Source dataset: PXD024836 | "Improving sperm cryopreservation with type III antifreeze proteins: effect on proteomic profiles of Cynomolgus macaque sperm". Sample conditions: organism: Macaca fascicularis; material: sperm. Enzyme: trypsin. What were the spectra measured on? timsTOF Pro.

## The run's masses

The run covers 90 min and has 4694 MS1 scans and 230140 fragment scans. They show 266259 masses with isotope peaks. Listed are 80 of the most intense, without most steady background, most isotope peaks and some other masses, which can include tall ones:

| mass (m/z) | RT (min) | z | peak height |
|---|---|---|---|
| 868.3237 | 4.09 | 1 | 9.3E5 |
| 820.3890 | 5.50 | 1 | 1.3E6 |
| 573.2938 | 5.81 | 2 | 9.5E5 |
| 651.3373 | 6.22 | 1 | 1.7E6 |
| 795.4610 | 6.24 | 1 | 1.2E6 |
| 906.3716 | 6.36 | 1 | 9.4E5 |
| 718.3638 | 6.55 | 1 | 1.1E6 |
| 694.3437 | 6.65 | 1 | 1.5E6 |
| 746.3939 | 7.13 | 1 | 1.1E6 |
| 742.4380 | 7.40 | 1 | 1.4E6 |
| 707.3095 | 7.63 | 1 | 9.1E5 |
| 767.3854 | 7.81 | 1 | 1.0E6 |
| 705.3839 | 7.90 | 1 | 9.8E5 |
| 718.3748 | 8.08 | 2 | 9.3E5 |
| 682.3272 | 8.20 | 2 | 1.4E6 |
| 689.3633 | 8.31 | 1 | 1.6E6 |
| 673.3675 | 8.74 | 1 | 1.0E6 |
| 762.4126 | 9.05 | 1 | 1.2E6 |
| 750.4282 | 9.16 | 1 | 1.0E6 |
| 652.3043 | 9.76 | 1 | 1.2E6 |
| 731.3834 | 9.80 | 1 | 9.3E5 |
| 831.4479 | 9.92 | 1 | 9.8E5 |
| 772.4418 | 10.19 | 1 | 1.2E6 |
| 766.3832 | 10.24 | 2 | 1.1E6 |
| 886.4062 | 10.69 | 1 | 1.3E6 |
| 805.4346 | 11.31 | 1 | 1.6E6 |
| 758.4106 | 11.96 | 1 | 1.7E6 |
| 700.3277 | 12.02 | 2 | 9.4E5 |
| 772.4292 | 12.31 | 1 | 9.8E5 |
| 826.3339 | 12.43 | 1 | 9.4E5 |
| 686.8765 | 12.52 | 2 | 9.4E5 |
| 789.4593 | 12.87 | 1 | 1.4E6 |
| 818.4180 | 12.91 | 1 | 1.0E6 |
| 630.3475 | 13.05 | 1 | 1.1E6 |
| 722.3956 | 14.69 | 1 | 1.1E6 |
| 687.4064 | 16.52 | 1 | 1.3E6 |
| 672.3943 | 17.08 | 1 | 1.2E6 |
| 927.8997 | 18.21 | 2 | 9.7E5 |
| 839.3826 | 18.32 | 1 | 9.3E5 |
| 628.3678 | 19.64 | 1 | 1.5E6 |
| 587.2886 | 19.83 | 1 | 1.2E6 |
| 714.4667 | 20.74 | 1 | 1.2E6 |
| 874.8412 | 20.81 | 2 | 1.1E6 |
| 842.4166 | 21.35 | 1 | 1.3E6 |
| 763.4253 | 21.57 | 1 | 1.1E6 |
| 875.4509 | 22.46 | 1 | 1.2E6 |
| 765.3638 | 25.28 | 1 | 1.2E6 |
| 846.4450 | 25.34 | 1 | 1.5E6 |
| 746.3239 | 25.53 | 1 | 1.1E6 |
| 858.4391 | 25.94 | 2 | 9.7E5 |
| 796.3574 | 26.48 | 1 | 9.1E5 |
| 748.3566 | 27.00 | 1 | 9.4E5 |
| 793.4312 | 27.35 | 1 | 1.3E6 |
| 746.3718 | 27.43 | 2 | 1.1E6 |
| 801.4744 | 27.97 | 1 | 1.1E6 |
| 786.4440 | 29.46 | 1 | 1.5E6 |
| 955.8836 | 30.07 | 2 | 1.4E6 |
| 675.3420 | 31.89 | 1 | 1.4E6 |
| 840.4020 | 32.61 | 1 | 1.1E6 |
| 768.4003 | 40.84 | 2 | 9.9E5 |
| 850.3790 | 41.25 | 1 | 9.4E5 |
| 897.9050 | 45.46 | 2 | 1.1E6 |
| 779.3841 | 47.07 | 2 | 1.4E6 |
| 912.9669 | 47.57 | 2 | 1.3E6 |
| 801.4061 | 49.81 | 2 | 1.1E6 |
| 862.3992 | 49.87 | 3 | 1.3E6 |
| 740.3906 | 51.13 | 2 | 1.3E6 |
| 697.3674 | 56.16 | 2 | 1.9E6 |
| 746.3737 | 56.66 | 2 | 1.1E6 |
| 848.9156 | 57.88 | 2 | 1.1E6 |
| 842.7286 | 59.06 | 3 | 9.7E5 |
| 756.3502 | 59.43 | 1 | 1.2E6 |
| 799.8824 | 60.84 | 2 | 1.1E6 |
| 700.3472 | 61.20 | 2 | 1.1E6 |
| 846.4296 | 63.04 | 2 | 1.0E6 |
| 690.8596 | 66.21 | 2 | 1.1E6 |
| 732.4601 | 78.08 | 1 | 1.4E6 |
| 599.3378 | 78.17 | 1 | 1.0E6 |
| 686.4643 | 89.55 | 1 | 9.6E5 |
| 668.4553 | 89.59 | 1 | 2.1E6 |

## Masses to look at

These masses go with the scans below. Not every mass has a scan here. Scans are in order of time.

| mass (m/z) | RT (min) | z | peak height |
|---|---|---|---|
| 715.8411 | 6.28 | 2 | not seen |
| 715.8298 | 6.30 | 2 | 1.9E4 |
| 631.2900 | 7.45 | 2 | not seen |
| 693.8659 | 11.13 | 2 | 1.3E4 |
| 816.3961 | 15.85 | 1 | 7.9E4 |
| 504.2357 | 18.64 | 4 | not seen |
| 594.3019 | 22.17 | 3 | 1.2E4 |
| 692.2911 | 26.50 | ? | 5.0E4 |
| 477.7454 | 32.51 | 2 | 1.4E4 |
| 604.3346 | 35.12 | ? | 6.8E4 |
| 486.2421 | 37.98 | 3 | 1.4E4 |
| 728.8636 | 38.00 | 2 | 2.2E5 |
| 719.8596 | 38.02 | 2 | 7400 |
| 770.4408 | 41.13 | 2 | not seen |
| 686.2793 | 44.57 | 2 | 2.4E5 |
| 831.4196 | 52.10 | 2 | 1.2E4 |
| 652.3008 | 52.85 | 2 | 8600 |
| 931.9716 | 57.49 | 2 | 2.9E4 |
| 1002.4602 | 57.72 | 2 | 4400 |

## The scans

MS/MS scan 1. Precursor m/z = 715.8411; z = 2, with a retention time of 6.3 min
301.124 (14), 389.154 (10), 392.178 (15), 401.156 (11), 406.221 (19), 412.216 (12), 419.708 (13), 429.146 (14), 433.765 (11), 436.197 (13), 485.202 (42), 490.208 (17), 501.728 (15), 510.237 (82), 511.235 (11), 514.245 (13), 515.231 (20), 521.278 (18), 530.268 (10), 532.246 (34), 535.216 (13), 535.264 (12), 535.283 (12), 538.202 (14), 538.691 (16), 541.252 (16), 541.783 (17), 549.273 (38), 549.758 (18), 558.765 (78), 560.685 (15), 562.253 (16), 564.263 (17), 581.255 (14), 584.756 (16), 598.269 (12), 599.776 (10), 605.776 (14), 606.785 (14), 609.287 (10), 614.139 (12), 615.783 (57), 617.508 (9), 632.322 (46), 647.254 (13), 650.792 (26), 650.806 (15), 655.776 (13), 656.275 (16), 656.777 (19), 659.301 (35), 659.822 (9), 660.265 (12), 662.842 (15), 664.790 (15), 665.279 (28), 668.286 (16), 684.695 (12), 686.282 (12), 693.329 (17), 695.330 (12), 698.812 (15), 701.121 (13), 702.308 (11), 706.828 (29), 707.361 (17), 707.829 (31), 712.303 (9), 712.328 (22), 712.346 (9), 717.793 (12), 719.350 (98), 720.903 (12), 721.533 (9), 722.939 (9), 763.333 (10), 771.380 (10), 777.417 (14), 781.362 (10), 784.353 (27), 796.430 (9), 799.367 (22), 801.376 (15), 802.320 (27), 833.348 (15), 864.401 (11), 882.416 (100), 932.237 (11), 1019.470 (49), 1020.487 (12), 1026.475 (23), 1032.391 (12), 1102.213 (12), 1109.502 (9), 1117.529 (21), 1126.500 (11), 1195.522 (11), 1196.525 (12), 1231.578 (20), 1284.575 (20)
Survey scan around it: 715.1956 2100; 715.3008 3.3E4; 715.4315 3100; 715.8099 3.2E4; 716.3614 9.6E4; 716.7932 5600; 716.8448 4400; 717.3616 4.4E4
Explained peaks:
y5 535.264
y6 632.322
y7 719.350
y8 882.416
y9 1019.470
y9²⁺ 510.237
y10²⁺ 558.765
y11²⁺ 615.783
y12²⁺ 659.301
b4 412.216
b5 549.273
b6 712.328
b7 799.367
b10 1126.500
b12 1284.575
y8-H2O 864.401
y9-NH3²⁺ 501.728
y10-H2O²⁺ 549.758
y11-H2O²⁺ 606.785
y12-NH3²⁺ 650.792
b5-NH3 532.246
b7-H2O 781.362
b11-H2O 1195.522
b11-H2O²⁺ 598.269
a5 521.278
b11-H2O 13C 1196.525
Likeliest peptide: LSNPHYSPETSAK
Probability: 0.99
Alternative assignments: none close

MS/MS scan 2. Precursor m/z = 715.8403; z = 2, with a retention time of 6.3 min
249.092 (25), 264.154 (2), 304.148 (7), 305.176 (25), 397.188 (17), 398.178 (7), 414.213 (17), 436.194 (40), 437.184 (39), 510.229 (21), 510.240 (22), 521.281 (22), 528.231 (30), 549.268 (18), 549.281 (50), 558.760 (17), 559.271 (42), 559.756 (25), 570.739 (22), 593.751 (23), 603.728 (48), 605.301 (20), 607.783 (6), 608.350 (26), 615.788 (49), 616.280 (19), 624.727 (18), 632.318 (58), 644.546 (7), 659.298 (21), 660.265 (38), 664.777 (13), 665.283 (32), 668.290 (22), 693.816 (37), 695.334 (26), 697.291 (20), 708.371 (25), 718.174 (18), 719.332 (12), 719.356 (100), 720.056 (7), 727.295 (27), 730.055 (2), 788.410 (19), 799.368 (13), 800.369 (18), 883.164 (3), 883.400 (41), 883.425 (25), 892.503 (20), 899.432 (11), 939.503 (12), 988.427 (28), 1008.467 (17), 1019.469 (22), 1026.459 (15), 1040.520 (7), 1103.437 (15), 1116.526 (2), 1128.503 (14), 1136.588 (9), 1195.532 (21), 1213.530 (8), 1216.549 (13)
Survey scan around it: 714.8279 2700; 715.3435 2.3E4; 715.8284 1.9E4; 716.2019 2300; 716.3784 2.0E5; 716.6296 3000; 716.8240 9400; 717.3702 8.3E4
The same precursor as scan 1 and at about the same time. Recurring here: that scan's b7, y6, y7, y9, y9²⁺, y10²⁺, y11²⁺ and y12²⁺.
Explained peaks:
y3 305.176
y6 632.318
y7 719.356
y9 1019.469
y9²⁺ 510.240
y10 1116.526
y10²⁺ 558.760
y11²⁺ 615.788
y12²⁺ 659.298
b5 549.281
b7 799.368
b11 1213.530
b11-H2O 1195.532
a5 521.281
int PHY 398.178
int SNPH 436.194
Likeliest peptide: LSNPHYSPETSAK
Probability: 0.99
Alternative assignments: none close

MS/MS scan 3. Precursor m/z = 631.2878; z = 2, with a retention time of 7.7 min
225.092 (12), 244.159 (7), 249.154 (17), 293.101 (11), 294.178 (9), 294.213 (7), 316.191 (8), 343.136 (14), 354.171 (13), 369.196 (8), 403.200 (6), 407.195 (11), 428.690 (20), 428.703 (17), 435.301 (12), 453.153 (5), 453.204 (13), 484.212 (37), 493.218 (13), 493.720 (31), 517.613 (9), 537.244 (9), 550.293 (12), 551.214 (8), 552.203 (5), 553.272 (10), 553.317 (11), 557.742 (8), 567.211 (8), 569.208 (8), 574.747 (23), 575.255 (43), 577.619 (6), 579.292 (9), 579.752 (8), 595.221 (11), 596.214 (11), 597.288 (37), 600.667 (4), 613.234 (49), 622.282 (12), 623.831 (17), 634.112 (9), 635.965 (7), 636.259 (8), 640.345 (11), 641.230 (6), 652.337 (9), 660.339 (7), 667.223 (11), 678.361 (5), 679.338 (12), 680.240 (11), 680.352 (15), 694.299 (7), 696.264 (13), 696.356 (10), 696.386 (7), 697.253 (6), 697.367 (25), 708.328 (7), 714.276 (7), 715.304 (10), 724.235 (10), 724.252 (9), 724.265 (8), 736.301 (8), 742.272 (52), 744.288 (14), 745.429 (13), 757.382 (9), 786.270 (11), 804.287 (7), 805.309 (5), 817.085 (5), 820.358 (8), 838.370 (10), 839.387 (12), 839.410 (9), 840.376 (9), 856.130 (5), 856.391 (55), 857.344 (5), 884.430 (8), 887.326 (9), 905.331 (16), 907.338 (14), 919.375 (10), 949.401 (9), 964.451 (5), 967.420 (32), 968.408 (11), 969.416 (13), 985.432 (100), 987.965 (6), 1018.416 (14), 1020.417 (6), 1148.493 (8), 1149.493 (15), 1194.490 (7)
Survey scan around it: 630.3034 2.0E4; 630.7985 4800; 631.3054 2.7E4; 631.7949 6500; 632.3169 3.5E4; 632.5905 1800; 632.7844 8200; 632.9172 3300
Explained peaks:
y2 244.159
y5 597.288
y6 696.356
y7 856.391
y7²⁺ 428.703
y8 985.432
y8²⁺ 493.218
y9 1148.493
y9²⁺ 574.747
b8 1018.416
y5-H2O 579.292
y6-H2O 678.361
y6-NH3 679.338
y7-H2O 838.370
y8-H2O 967.420
y8-NH3 968.408
y8-H2O²⁺ 484.212
a2 249.154
p-H2O²⁺ 622.282
int VDHT 453.204
int YEC(cam)V 552.203
y8-NH3 13C 969.416
Likeliest peptide: LYEC(cam)VDHTPK
Probability: 0.99
Alternative assignments: none close

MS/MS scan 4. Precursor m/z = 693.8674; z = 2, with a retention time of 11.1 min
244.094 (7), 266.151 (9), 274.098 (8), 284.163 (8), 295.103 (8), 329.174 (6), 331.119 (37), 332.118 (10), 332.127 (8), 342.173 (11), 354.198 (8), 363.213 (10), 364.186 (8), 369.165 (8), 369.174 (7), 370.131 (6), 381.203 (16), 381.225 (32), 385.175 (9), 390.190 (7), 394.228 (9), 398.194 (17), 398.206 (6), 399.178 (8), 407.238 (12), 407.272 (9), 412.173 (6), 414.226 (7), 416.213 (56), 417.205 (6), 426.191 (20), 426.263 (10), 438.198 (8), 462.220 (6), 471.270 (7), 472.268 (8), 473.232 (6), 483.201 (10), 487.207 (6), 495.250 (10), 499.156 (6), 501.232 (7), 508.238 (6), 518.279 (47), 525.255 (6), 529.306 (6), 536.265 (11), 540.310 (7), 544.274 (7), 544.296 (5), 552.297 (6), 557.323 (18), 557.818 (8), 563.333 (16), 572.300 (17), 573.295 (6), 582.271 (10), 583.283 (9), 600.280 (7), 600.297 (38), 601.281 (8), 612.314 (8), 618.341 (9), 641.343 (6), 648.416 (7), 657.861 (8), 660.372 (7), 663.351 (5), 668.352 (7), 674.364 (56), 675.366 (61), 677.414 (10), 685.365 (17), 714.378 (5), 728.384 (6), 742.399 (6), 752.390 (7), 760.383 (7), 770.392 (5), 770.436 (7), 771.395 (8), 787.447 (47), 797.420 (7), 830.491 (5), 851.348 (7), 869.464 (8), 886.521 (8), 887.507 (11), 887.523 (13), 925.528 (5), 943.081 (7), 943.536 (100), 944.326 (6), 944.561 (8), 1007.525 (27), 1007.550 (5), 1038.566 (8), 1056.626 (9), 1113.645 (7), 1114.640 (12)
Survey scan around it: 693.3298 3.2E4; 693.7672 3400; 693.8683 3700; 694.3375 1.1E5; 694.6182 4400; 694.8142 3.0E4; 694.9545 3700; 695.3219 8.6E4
Explained peaks:
y3 381.225
y4 518.279
y6 674.364
y7 787.447
y7²⁺ 394.228
y8 886.521
y9 943.536
y9²⁺ 472.268
y10 1056.626
y11 1113.645
y11²⁺ 557.323
b3 274.098
b4 331.119
b6 501.232
b7 600.297
b9 770.392
b10 869.464
b12²⁺ 552.297
y3-H2O 363.213
y7-NH3 770.436
y13-H2O²⁺ 641.343
b5-H2O 426.191
b9-H2O 752.390
a6 473.232
a7 572.300
a9 742.399
p-NH3²⁺ 685.365
int IGVH 407.238
Likeliest peptide: SGEGIGVIGVHPHK
Probability: 0.99
Alternative assignments: none close

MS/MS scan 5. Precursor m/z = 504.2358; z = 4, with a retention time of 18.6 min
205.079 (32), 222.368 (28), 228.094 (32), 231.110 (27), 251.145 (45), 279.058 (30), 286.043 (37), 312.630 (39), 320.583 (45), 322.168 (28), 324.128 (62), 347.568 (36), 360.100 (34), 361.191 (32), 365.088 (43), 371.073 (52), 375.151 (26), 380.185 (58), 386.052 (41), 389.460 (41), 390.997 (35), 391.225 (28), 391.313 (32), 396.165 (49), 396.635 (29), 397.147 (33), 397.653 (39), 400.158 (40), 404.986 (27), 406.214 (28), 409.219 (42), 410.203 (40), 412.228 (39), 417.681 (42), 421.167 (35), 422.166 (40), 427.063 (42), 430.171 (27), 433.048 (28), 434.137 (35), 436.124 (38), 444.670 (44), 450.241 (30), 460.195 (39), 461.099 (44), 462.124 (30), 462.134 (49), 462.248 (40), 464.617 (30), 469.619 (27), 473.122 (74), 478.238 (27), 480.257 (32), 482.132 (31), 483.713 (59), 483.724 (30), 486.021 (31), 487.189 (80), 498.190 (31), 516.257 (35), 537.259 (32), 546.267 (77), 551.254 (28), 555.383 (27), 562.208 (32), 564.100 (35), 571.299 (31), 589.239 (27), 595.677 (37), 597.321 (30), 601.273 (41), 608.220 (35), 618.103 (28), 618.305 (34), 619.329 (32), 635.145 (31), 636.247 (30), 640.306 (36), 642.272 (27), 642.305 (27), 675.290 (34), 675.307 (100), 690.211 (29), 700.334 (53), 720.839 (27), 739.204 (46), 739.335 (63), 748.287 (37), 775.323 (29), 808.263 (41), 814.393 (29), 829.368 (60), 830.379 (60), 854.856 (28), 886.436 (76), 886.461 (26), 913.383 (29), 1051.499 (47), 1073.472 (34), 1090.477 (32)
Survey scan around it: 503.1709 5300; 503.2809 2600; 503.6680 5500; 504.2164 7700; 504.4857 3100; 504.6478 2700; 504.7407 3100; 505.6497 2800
Explained peaks:
y4 546.267
y5 675.307
b4 480.257
b5²⁺ 322.168
b6 700.334
b7 829.368
b8²⁺ 483.724
b4-H2O 462.248
b7 13C 830.379
Likeliest peptide: HLQTYGEHYPLEHFDK
Probability: 0.40
Alternative assignments: HLQTYGEHYPLDHFEK - 0.30
More than one peptide fits the precursor and some of the fragments.

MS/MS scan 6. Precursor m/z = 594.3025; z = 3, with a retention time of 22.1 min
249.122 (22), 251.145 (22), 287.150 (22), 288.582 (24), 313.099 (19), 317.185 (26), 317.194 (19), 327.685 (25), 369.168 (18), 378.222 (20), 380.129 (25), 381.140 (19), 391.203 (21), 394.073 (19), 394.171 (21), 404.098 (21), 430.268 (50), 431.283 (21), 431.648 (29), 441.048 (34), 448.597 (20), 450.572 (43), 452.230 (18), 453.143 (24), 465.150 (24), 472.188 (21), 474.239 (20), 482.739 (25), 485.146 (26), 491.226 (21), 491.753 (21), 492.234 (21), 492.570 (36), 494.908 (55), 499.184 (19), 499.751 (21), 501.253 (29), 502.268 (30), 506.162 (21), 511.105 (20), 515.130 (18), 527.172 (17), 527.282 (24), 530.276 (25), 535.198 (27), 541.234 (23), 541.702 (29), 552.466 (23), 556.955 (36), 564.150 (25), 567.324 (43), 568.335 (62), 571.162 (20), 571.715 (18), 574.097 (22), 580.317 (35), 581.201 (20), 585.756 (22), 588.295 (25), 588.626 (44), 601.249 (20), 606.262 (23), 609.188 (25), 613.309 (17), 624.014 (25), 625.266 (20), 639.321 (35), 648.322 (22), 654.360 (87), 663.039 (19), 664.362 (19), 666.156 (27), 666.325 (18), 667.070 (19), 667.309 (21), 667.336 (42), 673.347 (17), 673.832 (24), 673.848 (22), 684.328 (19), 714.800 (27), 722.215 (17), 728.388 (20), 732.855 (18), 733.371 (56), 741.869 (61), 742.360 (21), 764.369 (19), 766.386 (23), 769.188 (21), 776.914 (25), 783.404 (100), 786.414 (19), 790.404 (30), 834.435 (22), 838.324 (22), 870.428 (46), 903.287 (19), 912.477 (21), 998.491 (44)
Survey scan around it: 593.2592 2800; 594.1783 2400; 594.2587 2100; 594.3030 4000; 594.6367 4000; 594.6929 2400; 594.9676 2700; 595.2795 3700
Explained peaks:
y3 317.194
y4 430.268
y5 567.324
y6 654.360
y6²⁺ 327.685
y8 870.428
y12²⁺ 673.347
y13²⁺ 741.869
b6 684.328
b7 783.404
b9 998.491
b9²⁺ 499.751
b13²⁺ 732.855
y9-NH3²⁺ 491.226
b6-H2O 666.325
b6-NH3 667.309
b7-NH3 766.386
p-H2O³⁺ 588.295
p-NH3³⁺ 588.626
y12²⁺ 13C 673.848
Likeliest peptide: NAIHTFVQSESHLAAR
Probability: 0.90
Alternative assignments: none close

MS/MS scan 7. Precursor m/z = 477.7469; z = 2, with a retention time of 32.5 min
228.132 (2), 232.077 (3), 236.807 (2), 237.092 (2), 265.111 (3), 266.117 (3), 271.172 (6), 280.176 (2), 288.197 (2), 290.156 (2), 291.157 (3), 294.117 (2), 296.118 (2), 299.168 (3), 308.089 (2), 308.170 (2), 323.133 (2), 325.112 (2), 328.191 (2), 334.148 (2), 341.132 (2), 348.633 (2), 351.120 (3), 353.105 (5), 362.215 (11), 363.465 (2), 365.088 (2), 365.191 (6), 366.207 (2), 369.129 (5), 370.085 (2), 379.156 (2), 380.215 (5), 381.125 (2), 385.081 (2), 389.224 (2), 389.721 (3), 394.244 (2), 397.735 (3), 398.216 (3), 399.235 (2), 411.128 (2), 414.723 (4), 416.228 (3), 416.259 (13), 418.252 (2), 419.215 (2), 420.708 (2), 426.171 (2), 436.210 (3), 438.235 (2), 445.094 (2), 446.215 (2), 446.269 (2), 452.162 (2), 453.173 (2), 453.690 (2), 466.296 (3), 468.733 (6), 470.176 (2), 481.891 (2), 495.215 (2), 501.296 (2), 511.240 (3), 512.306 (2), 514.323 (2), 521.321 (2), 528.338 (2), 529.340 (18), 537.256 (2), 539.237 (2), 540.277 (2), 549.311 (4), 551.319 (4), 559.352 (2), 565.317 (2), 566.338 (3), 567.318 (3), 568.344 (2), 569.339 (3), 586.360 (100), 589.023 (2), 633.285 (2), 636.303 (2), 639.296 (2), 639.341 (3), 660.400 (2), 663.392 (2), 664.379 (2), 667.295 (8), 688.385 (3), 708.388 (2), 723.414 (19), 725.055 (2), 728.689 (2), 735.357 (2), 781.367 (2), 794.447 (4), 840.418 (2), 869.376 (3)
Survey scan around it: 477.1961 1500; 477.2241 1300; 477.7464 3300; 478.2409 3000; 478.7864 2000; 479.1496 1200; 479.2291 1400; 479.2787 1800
Explained peaks:
y2 288.197
y4 416.259
y5 529.340
y6 586.360
y7 723.414
y7²⁺ 362.215
y8 794.447
y8²⁺ 397.735
b2 232.077
b3 369.129
b5 539.237
b7 667.295
b7²⁺ 334.148
y2-NH3 271.172
y4-NH3 399.235
y5-NH3 512.306
y6-NH3 569.339
y8-NH3²⁺ 389.224
b3-H2O 351.120
a3 341.132
a5 511.240
a7 639.296
p-H2O²⁺ 468.733
int GIG 228.132
int GIGA 299.168
int HGI 308.170
int HGIG 365.191
Likeliest peptide: C(cam)AHGIGAIR
Probability: 0.99
Alternative assignments: none close

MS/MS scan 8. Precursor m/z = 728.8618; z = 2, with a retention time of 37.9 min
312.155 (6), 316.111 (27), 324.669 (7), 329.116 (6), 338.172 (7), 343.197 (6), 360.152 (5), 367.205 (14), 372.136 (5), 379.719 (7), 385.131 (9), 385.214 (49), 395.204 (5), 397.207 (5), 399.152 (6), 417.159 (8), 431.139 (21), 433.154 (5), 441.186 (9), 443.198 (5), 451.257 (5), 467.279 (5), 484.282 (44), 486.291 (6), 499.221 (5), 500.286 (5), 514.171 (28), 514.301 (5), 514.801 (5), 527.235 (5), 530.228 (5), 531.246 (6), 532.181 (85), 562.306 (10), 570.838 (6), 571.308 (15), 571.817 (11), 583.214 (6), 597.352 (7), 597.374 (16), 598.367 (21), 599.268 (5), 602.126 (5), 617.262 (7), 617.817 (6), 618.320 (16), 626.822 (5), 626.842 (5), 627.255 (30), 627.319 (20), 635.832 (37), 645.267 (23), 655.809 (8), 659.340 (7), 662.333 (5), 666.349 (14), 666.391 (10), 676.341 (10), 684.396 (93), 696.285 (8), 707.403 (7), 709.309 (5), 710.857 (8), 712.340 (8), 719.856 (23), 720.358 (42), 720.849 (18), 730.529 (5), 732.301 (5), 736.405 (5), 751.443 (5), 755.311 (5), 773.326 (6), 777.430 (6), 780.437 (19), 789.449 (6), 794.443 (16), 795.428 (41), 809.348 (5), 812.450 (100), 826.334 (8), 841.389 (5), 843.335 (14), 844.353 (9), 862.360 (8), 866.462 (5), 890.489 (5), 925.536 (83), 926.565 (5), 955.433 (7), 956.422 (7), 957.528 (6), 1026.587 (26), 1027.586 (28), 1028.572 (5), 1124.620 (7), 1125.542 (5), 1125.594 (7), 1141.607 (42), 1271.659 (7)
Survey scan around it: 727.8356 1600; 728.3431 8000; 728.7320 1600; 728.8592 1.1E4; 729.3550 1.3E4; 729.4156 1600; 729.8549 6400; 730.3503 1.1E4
Explained peaks:
y3 385.214
y4 484.282
y5 597.374
y6 684.396
y7 812.450
y8 925.536
y9 1026.587
y10 1141.607
y10²⁺ 571.308
y11²⁺ 635.832
b3 316.111
b4 431.139
b5 532.181
b6 645.267
b7 773.326
b12²⁺ 655.809
y3-H2O 367.205
y6-H2O 666.391
y7-H2O 794.443
y7-NH3 795.428
y10-H2O²⁺ 562.306
y11-H2O²⁺ 626.822
y11-NH3²⁺ 627.319
y12-H2O²⁺ 662.333
b5-H2O 514.171
b6-H2O 627.255
b7-H2O 755.311
b8-NH3 843.335
b9-H2O 955.433
b9-NH3 956.422
p-H2O²⁺ 719.856
p-NH3²⁺ 720.358
int AEDT 417.159
y9 13C 1027.586
Likeliest peptide: DAEDTLQSLVHTK
Probability: 0.99
Alternative assignments: none close

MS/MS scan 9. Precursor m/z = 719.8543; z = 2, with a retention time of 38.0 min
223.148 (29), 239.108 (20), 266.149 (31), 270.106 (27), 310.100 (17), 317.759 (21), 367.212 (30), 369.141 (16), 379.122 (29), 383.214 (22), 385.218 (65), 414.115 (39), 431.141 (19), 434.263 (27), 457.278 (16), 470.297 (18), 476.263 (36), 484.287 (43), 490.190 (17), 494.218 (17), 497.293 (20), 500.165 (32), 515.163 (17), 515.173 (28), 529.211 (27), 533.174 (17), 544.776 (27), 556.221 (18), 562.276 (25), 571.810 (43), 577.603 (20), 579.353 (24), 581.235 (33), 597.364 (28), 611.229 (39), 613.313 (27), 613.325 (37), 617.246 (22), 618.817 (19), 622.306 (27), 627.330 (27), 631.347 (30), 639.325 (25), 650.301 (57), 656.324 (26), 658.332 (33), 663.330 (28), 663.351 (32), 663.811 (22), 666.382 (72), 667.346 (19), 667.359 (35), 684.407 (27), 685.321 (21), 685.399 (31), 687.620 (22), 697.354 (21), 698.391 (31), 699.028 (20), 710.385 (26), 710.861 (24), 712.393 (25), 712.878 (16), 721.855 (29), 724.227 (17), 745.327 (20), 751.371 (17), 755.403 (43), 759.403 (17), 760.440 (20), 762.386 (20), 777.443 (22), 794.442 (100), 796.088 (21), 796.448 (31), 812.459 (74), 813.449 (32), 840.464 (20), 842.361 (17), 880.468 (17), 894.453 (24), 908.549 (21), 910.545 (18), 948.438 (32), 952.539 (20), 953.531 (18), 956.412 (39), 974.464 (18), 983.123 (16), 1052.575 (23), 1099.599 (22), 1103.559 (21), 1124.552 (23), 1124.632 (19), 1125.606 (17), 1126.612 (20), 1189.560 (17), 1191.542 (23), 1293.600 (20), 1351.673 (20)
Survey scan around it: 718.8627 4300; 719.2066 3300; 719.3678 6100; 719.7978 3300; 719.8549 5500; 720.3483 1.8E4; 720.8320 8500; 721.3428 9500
Explained peaks: -
Likeliest peptide: unknown

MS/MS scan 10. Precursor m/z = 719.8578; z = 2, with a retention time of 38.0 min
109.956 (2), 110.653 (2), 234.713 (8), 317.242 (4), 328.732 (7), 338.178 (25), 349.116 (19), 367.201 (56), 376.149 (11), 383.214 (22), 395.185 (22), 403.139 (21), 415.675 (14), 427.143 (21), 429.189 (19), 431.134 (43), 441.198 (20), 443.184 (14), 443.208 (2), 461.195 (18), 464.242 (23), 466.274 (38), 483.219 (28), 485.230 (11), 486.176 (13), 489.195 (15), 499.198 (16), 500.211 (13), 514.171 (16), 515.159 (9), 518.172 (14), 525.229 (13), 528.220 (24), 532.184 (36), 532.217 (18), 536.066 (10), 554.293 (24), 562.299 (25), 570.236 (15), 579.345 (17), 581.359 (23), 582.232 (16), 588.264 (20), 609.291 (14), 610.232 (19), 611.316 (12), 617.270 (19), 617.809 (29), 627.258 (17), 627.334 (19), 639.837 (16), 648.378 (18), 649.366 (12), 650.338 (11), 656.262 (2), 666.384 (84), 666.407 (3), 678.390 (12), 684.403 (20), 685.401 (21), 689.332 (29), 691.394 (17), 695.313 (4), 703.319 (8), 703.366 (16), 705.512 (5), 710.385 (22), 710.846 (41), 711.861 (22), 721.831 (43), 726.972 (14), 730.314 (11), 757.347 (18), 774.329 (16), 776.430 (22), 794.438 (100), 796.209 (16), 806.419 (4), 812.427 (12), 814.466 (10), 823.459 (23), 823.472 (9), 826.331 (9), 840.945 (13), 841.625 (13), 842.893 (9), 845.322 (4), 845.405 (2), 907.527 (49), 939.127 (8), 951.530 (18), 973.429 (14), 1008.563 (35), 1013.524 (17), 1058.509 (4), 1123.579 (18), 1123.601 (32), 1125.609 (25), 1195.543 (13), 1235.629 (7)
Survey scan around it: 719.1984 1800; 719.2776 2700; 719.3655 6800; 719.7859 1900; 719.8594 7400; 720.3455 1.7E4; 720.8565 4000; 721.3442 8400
Explained peaks: -
Likeliest peptide: unidentified

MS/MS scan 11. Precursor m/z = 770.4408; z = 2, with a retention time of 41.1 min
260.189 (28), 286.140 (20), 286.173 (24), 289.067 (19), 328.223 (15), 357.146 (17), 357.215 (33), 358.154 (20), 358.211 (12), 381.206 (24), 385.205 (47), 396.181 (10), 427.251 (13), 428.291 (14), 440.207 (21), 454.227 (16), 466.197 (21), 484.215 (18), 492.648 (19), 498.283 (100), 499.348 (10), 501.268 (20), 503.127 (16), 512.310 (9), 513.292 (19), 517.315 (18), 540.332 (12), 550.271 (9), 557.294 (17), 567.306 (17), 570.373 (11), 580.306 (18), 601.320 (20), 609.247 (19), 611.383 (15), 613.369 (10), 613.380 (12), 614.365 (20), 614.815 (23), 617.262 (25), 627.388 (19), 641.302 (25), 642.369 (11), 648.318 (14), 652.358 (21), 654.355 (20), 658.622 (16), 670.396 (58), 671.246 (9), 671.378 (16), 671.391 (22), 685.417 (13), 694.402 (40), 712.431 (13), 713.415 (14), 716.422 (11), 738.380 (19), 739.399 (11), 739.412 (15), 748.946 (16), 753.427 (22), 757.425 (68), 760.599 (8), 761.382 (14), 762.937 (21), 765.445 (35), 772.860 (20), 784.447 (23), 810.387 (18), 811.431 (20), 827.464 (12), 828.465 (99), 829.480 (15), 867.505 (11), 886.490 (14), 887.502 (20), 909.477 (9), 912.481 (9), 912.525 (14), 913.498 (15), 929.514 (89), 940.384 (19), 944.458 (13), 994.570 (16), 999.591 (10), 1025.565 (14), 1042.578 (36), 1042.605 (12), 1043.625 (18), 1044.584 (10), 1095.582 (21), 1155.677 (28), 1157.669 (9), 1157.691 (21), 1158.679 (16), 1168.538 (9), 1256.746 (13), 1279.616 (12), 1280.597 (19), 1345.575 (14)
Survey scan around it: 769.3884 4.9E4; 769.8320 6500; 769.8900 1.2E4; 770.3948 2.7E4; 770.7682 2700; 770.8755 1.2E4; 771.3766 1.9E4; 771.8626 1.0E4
Explained peaks:
y5 613.380
y6 670.396
y7 757.425
y8 828.465
y9 929.514
y10 1042.605
y11 1155.677
b3 286.140
b4 385.205
b5 498.283
b6 611.383
b7 712.431
y7-H2O 739.412
y8-NH3 811.431
y9-NH3 912.481
y10-NH3 1025.565
y10-NH3²⁺ 513.292
b7-H2O 694.402
b8-H2O 765.445
int LTA 286.173
int LLT 328.223
int DVVL 427.251
Likeliest peptide: ADVVLLTASGPAVK(carb)R
Probability: 0.90
Alternative assignments: none close

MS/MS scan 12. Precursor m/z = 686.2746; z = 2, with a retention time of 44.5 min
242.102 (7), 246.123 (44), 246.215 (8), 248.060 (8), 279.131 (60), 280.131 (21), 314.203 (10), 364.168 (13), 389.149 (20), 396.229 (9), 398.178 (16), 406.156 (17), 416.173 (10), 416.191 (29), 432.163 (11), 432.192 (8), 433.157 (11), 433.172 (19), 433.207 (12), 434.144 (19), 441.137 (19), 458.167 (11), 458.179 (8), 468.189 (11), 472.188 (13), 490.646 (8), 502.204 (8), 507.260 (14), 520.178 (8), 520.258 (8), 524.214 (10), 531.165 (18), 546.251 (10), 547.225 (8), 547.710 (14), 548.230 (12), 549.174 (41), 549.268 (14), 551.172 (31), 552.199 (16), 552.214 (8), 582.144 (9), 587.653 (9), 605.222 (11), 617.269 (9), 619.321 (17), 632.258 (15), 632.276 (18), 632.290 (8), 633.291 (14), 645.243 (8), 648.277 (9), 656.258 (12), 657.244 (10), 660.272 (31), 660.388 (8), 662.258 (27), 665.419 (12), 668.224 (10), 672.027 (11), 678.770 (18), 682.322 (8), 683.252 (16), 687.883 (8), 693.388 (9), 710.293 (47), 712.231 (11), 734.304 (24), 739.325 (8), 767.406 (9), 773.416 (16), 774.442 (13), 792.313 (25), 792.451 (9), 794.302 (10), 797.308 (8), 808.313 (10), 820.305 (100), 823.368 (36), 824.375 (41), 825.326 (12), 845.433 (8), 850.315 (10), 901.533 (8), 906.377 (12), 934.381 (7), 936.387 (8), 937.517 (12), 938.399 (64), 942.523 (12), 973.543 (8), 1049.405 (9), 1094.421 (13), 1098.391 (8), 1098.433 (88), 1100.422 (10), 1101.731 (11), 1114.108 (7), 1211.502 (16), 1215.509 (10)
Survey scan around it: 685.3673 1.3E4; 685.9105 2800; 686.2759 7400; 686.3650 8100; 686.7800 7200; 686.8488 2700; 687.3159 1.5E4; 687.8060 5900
Explained peaks:
y2 279.131
y3 416.191
y4 547.225
y5 710.293
y6 823.368
y7 938.399
y8 1098.433
y9 1211.502
b3 434.144
b4 549.174
b5 662.258
b6 825.326
y3-H2O 398.178
b4-H2O 531.165
a2 246.123
a3 406.156
int YMH 432.163
Likeliest peptide: C(cam)LC(cam)DLYMHPY
Probability: 0.99
Alternative assignments: none close

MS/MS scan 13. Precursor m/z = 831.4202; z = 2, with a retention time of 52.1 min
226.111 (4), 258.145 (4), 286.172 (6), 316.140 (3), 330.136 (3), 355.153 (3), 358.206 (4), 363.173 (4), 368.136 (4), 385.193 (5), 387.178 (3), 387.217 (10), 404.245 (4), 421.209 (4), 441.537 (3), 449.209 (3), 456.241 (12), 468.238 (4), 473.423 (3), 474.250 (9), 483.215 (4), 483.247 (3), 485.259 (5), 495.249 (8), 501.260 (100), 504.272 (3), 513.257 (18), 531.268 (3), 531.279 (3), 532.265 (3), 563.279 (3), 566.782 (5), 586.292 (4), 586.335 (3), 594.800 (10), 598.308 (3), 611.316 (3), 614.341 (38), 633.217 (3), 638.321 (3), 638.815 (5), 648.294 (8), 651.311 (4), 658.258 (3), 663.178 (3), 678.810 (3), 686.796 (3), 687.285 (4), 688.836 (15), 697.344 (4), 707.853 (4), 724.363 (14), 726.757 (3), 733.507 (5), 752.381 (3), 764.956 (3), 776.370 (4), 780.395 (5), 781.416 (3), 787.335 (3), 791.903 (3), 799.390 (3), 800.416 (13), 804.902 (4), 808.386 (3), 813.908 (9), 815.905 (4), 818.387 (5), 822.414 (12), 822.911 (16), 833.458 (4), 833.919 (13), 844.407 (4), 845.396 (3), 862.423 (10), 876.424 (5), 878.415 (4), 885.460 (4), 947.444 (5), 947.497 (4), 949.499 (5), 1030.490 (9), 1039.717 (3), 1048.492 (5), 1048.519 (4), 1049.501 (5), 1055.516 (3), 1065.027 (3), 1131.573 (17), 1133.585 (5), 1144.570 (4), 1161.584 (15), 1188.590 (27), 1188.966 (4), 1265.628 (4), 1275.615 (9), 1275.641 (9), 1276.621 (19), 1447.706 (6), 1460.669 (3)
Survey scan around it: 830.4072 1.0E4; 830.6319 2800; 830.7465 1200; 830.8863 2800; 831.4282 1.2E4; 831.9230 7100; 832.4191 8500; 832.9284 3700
Explained peaks:
y4 501.260
y5 614.341
y6 800.416
y7 947.497
y9 1131.573
y10 1188.590
y10²⁺ 594.800
y11 1275.641
y11²⁺ 638.321
y12²⁺ 688.836
y13 1447.706
y13²⁺ 724.363
b3 286.172
b4 387.217
b5 474.250
b6 531.279
b9 862.423
b10 1048.519
b11 1161.584
y2-H2O 258.145
y3-NH3 387.178
y4-H2O 483.247
y10-NH3²⁺ 586.292
b5-H2O 456.241
b6-H2O 513.257
b8-H2O 697.344
b9-H2O 844.407
b10-H2O 1030.490
a11 1133.585
p-H2O²⁺ 822.414
p-NH3²⁺ 822.911
int LPQE 468.238
Likeliest peptide: TLATSGPSFWLPQEK
Probability: 0.99
Alternative assignments: none close

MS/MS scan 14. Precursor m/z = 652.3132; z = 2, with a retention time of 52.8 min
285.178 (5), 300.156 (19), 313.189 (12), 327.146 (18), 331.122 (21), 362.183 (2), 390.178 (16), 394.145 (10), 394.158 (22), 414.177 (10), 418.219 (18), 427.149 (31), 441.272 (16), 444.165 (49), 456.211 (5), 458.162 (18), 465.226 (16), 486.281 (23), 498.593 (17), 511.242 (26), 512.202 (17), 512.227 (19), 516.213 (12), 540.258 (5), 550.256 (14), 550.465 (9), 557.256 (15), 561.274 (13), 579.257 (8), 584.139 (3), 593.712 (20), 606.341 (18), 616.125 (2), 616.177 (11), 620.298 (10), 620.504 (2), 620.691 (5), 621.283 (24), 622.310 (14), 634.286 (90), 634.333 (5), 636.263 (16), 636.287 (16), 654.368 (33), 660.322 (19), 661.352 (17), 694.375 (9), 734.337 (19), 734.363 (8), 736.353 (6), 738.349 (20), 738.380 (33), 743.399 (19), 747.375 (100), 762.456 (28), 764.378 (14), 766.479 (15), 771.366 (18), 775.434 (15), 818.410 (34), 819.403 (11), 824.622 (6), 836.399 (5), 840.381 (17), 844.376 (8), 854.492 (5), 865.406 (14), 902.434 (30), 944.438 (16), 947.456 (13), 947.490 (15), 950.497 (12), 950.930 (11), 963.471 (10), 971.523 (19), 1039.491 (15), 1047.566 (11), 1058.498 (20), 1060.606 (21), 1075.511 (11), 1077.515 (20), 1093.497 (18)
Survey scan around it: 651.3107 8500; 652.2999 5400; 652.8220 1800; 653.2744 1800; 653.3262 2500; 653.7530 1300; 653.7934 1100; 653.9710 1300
Explained peaks:
y3 418.219
y5 634.286
y6 747.375
y7 818.410
y9 1075.511
b5 557.256
y4-NH3 516.213
y8-NH3²⁺ 465.226
y9-NH3 1058.498
Likeliest peptide: DLEQAITDGWR
Probability: 0.98
Alternative assignments: none close

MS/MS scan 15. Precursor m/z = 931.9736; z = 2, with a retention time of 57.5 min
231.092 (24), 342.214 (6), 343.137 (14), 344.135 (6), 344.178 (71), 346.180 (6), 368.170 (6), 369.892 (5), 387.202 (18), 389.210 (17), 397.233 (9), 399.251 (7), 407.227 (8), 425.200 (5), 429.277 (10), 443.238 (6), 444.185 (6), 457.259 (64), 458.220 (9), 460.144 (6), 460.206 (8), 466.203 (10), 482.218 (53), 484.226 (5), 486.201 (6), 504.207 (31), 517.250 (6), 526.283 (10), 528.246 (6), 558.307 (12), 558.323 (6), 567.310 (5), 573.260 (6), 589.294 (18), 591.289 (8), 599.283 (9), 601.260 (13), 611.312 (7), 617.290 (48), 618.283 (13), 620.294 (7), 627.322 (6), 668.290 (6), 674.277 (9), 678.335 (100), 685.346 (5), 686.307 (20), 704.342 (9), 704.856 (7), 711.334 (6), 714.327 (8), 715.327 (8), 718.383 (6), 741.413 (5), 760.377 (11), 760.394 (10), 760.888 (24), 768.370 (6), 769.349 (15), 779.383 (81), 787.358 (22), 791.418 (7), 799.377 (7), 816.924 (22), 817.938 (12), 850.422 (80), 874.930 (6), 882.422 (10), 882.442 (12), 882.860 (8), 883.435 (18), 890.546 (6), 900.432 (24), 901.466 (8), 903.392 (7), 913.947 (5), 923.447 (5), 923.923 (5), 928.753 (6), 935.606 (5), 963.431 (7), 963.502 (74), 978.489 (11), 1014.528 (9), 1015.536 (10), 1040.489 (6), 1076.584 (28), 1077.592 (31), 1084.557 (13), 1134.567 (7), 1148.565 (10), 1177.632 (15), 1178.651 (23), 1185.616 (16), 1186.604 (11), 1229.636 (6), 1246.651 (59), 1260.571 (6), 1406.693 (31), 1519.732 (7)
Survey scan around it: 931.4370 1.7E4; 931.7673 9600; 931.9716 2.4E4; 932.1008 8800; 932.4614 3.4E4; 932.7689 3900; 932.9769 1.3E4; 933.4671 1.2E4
Explained peaks: -
Likeliest peptide: unidentified

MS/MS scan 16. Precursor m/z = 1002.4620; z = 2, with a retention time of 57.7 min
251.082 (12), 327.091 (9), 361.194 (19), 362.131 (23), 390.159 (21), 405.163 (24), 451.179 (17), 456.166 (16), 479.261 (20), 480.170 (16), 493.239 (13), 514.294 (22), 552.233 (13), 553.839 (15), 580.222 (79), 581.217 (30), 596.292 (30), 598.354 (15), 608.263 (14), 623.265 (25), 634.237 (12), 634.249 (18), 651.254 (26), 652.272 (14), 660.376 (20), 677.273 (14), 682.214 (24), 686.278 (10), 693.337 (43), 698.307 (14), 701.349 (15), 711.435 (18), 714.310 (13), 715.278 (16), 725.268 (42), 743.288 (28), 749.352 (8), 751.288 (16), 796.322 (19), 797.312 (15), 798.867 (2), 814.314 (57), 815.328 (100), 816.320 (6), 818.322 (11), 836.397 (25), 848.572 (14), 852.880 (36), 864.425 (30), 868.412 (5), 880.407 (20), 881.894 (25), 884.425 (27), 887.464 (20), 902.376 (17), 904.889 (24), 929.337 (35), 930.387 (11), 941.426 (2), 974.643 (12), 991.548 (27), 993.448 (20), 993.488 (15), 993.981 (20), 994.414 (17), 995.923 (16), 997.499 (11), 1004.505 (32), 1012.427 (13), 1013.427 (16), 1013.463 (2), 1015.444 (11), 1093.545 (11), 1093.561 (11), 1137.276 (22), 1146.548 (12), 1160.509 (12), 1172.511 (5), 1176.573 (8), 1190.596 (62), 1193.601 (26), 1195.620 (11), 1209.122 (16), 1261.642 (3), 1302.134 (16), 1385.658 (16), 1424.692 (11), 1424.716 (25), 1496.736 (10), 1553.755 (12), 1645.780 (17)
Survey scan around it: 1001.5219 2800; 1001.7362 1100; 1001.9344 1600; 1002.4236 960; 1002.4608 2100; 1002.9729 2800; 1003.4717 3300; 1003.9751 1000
Explained peaks:
y9 1093.561
y10 1190.596
y11 1261.642
y12 1424.716
y13 1553.755
b4 451.179
b5 580.222
b6 743.288
b7 814.314
y15-H2O²⁺ 868.412
b3-H2O 362.131
b6-H2O 725.268
b7-H2O 796.322
p-H2O²⁺ 993.448
Likeliest peptide: YSEAEYAPPIYIAEMEK
Probability: 0.90
Alternative assignments: none close

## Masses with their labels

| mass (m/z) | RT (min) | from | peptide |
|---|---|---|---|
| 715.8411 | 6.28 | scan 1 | LSNPHYSPETSAK |
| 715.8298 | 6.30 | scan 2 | LSNPHYSPETSAK |
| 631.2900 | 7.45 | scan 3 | LYEC(cam)VDHTPK |
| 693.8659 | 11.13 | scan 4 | SGEGIGVIGVHPHK |
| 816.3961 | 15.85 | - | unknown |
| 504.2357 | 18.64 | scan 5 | HLQTYGEHYPLEHFDK (only a guess) |
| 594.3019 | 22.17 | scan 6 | NAIHTFVQSESHLAAR |
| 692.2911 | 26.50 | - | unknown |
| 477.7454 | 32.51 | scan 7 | C(cam)AHGIGAIR |
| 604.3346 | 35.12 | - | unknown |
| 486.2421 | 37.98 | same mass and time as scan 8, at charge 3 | DAEDTLQSLVHTK |
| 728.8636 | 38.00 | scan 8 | DAEDTLQSLVHTK |
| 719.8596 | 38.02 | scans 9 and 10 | unknown |
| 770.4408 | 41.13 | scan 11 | ADVVLLTASGPAVK(carb)R |
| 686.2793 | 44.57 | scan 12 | C(cam)LC(cam)DLYMHPY |
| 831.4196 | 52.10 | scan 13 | TLATSGPSFWLPQEK |
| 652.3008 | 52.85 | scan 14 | DLEQAITDGWR |
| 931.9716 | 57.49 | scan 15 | unknown |
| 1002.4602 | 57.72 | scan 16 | YSEAEYAPPIYIAEMEK |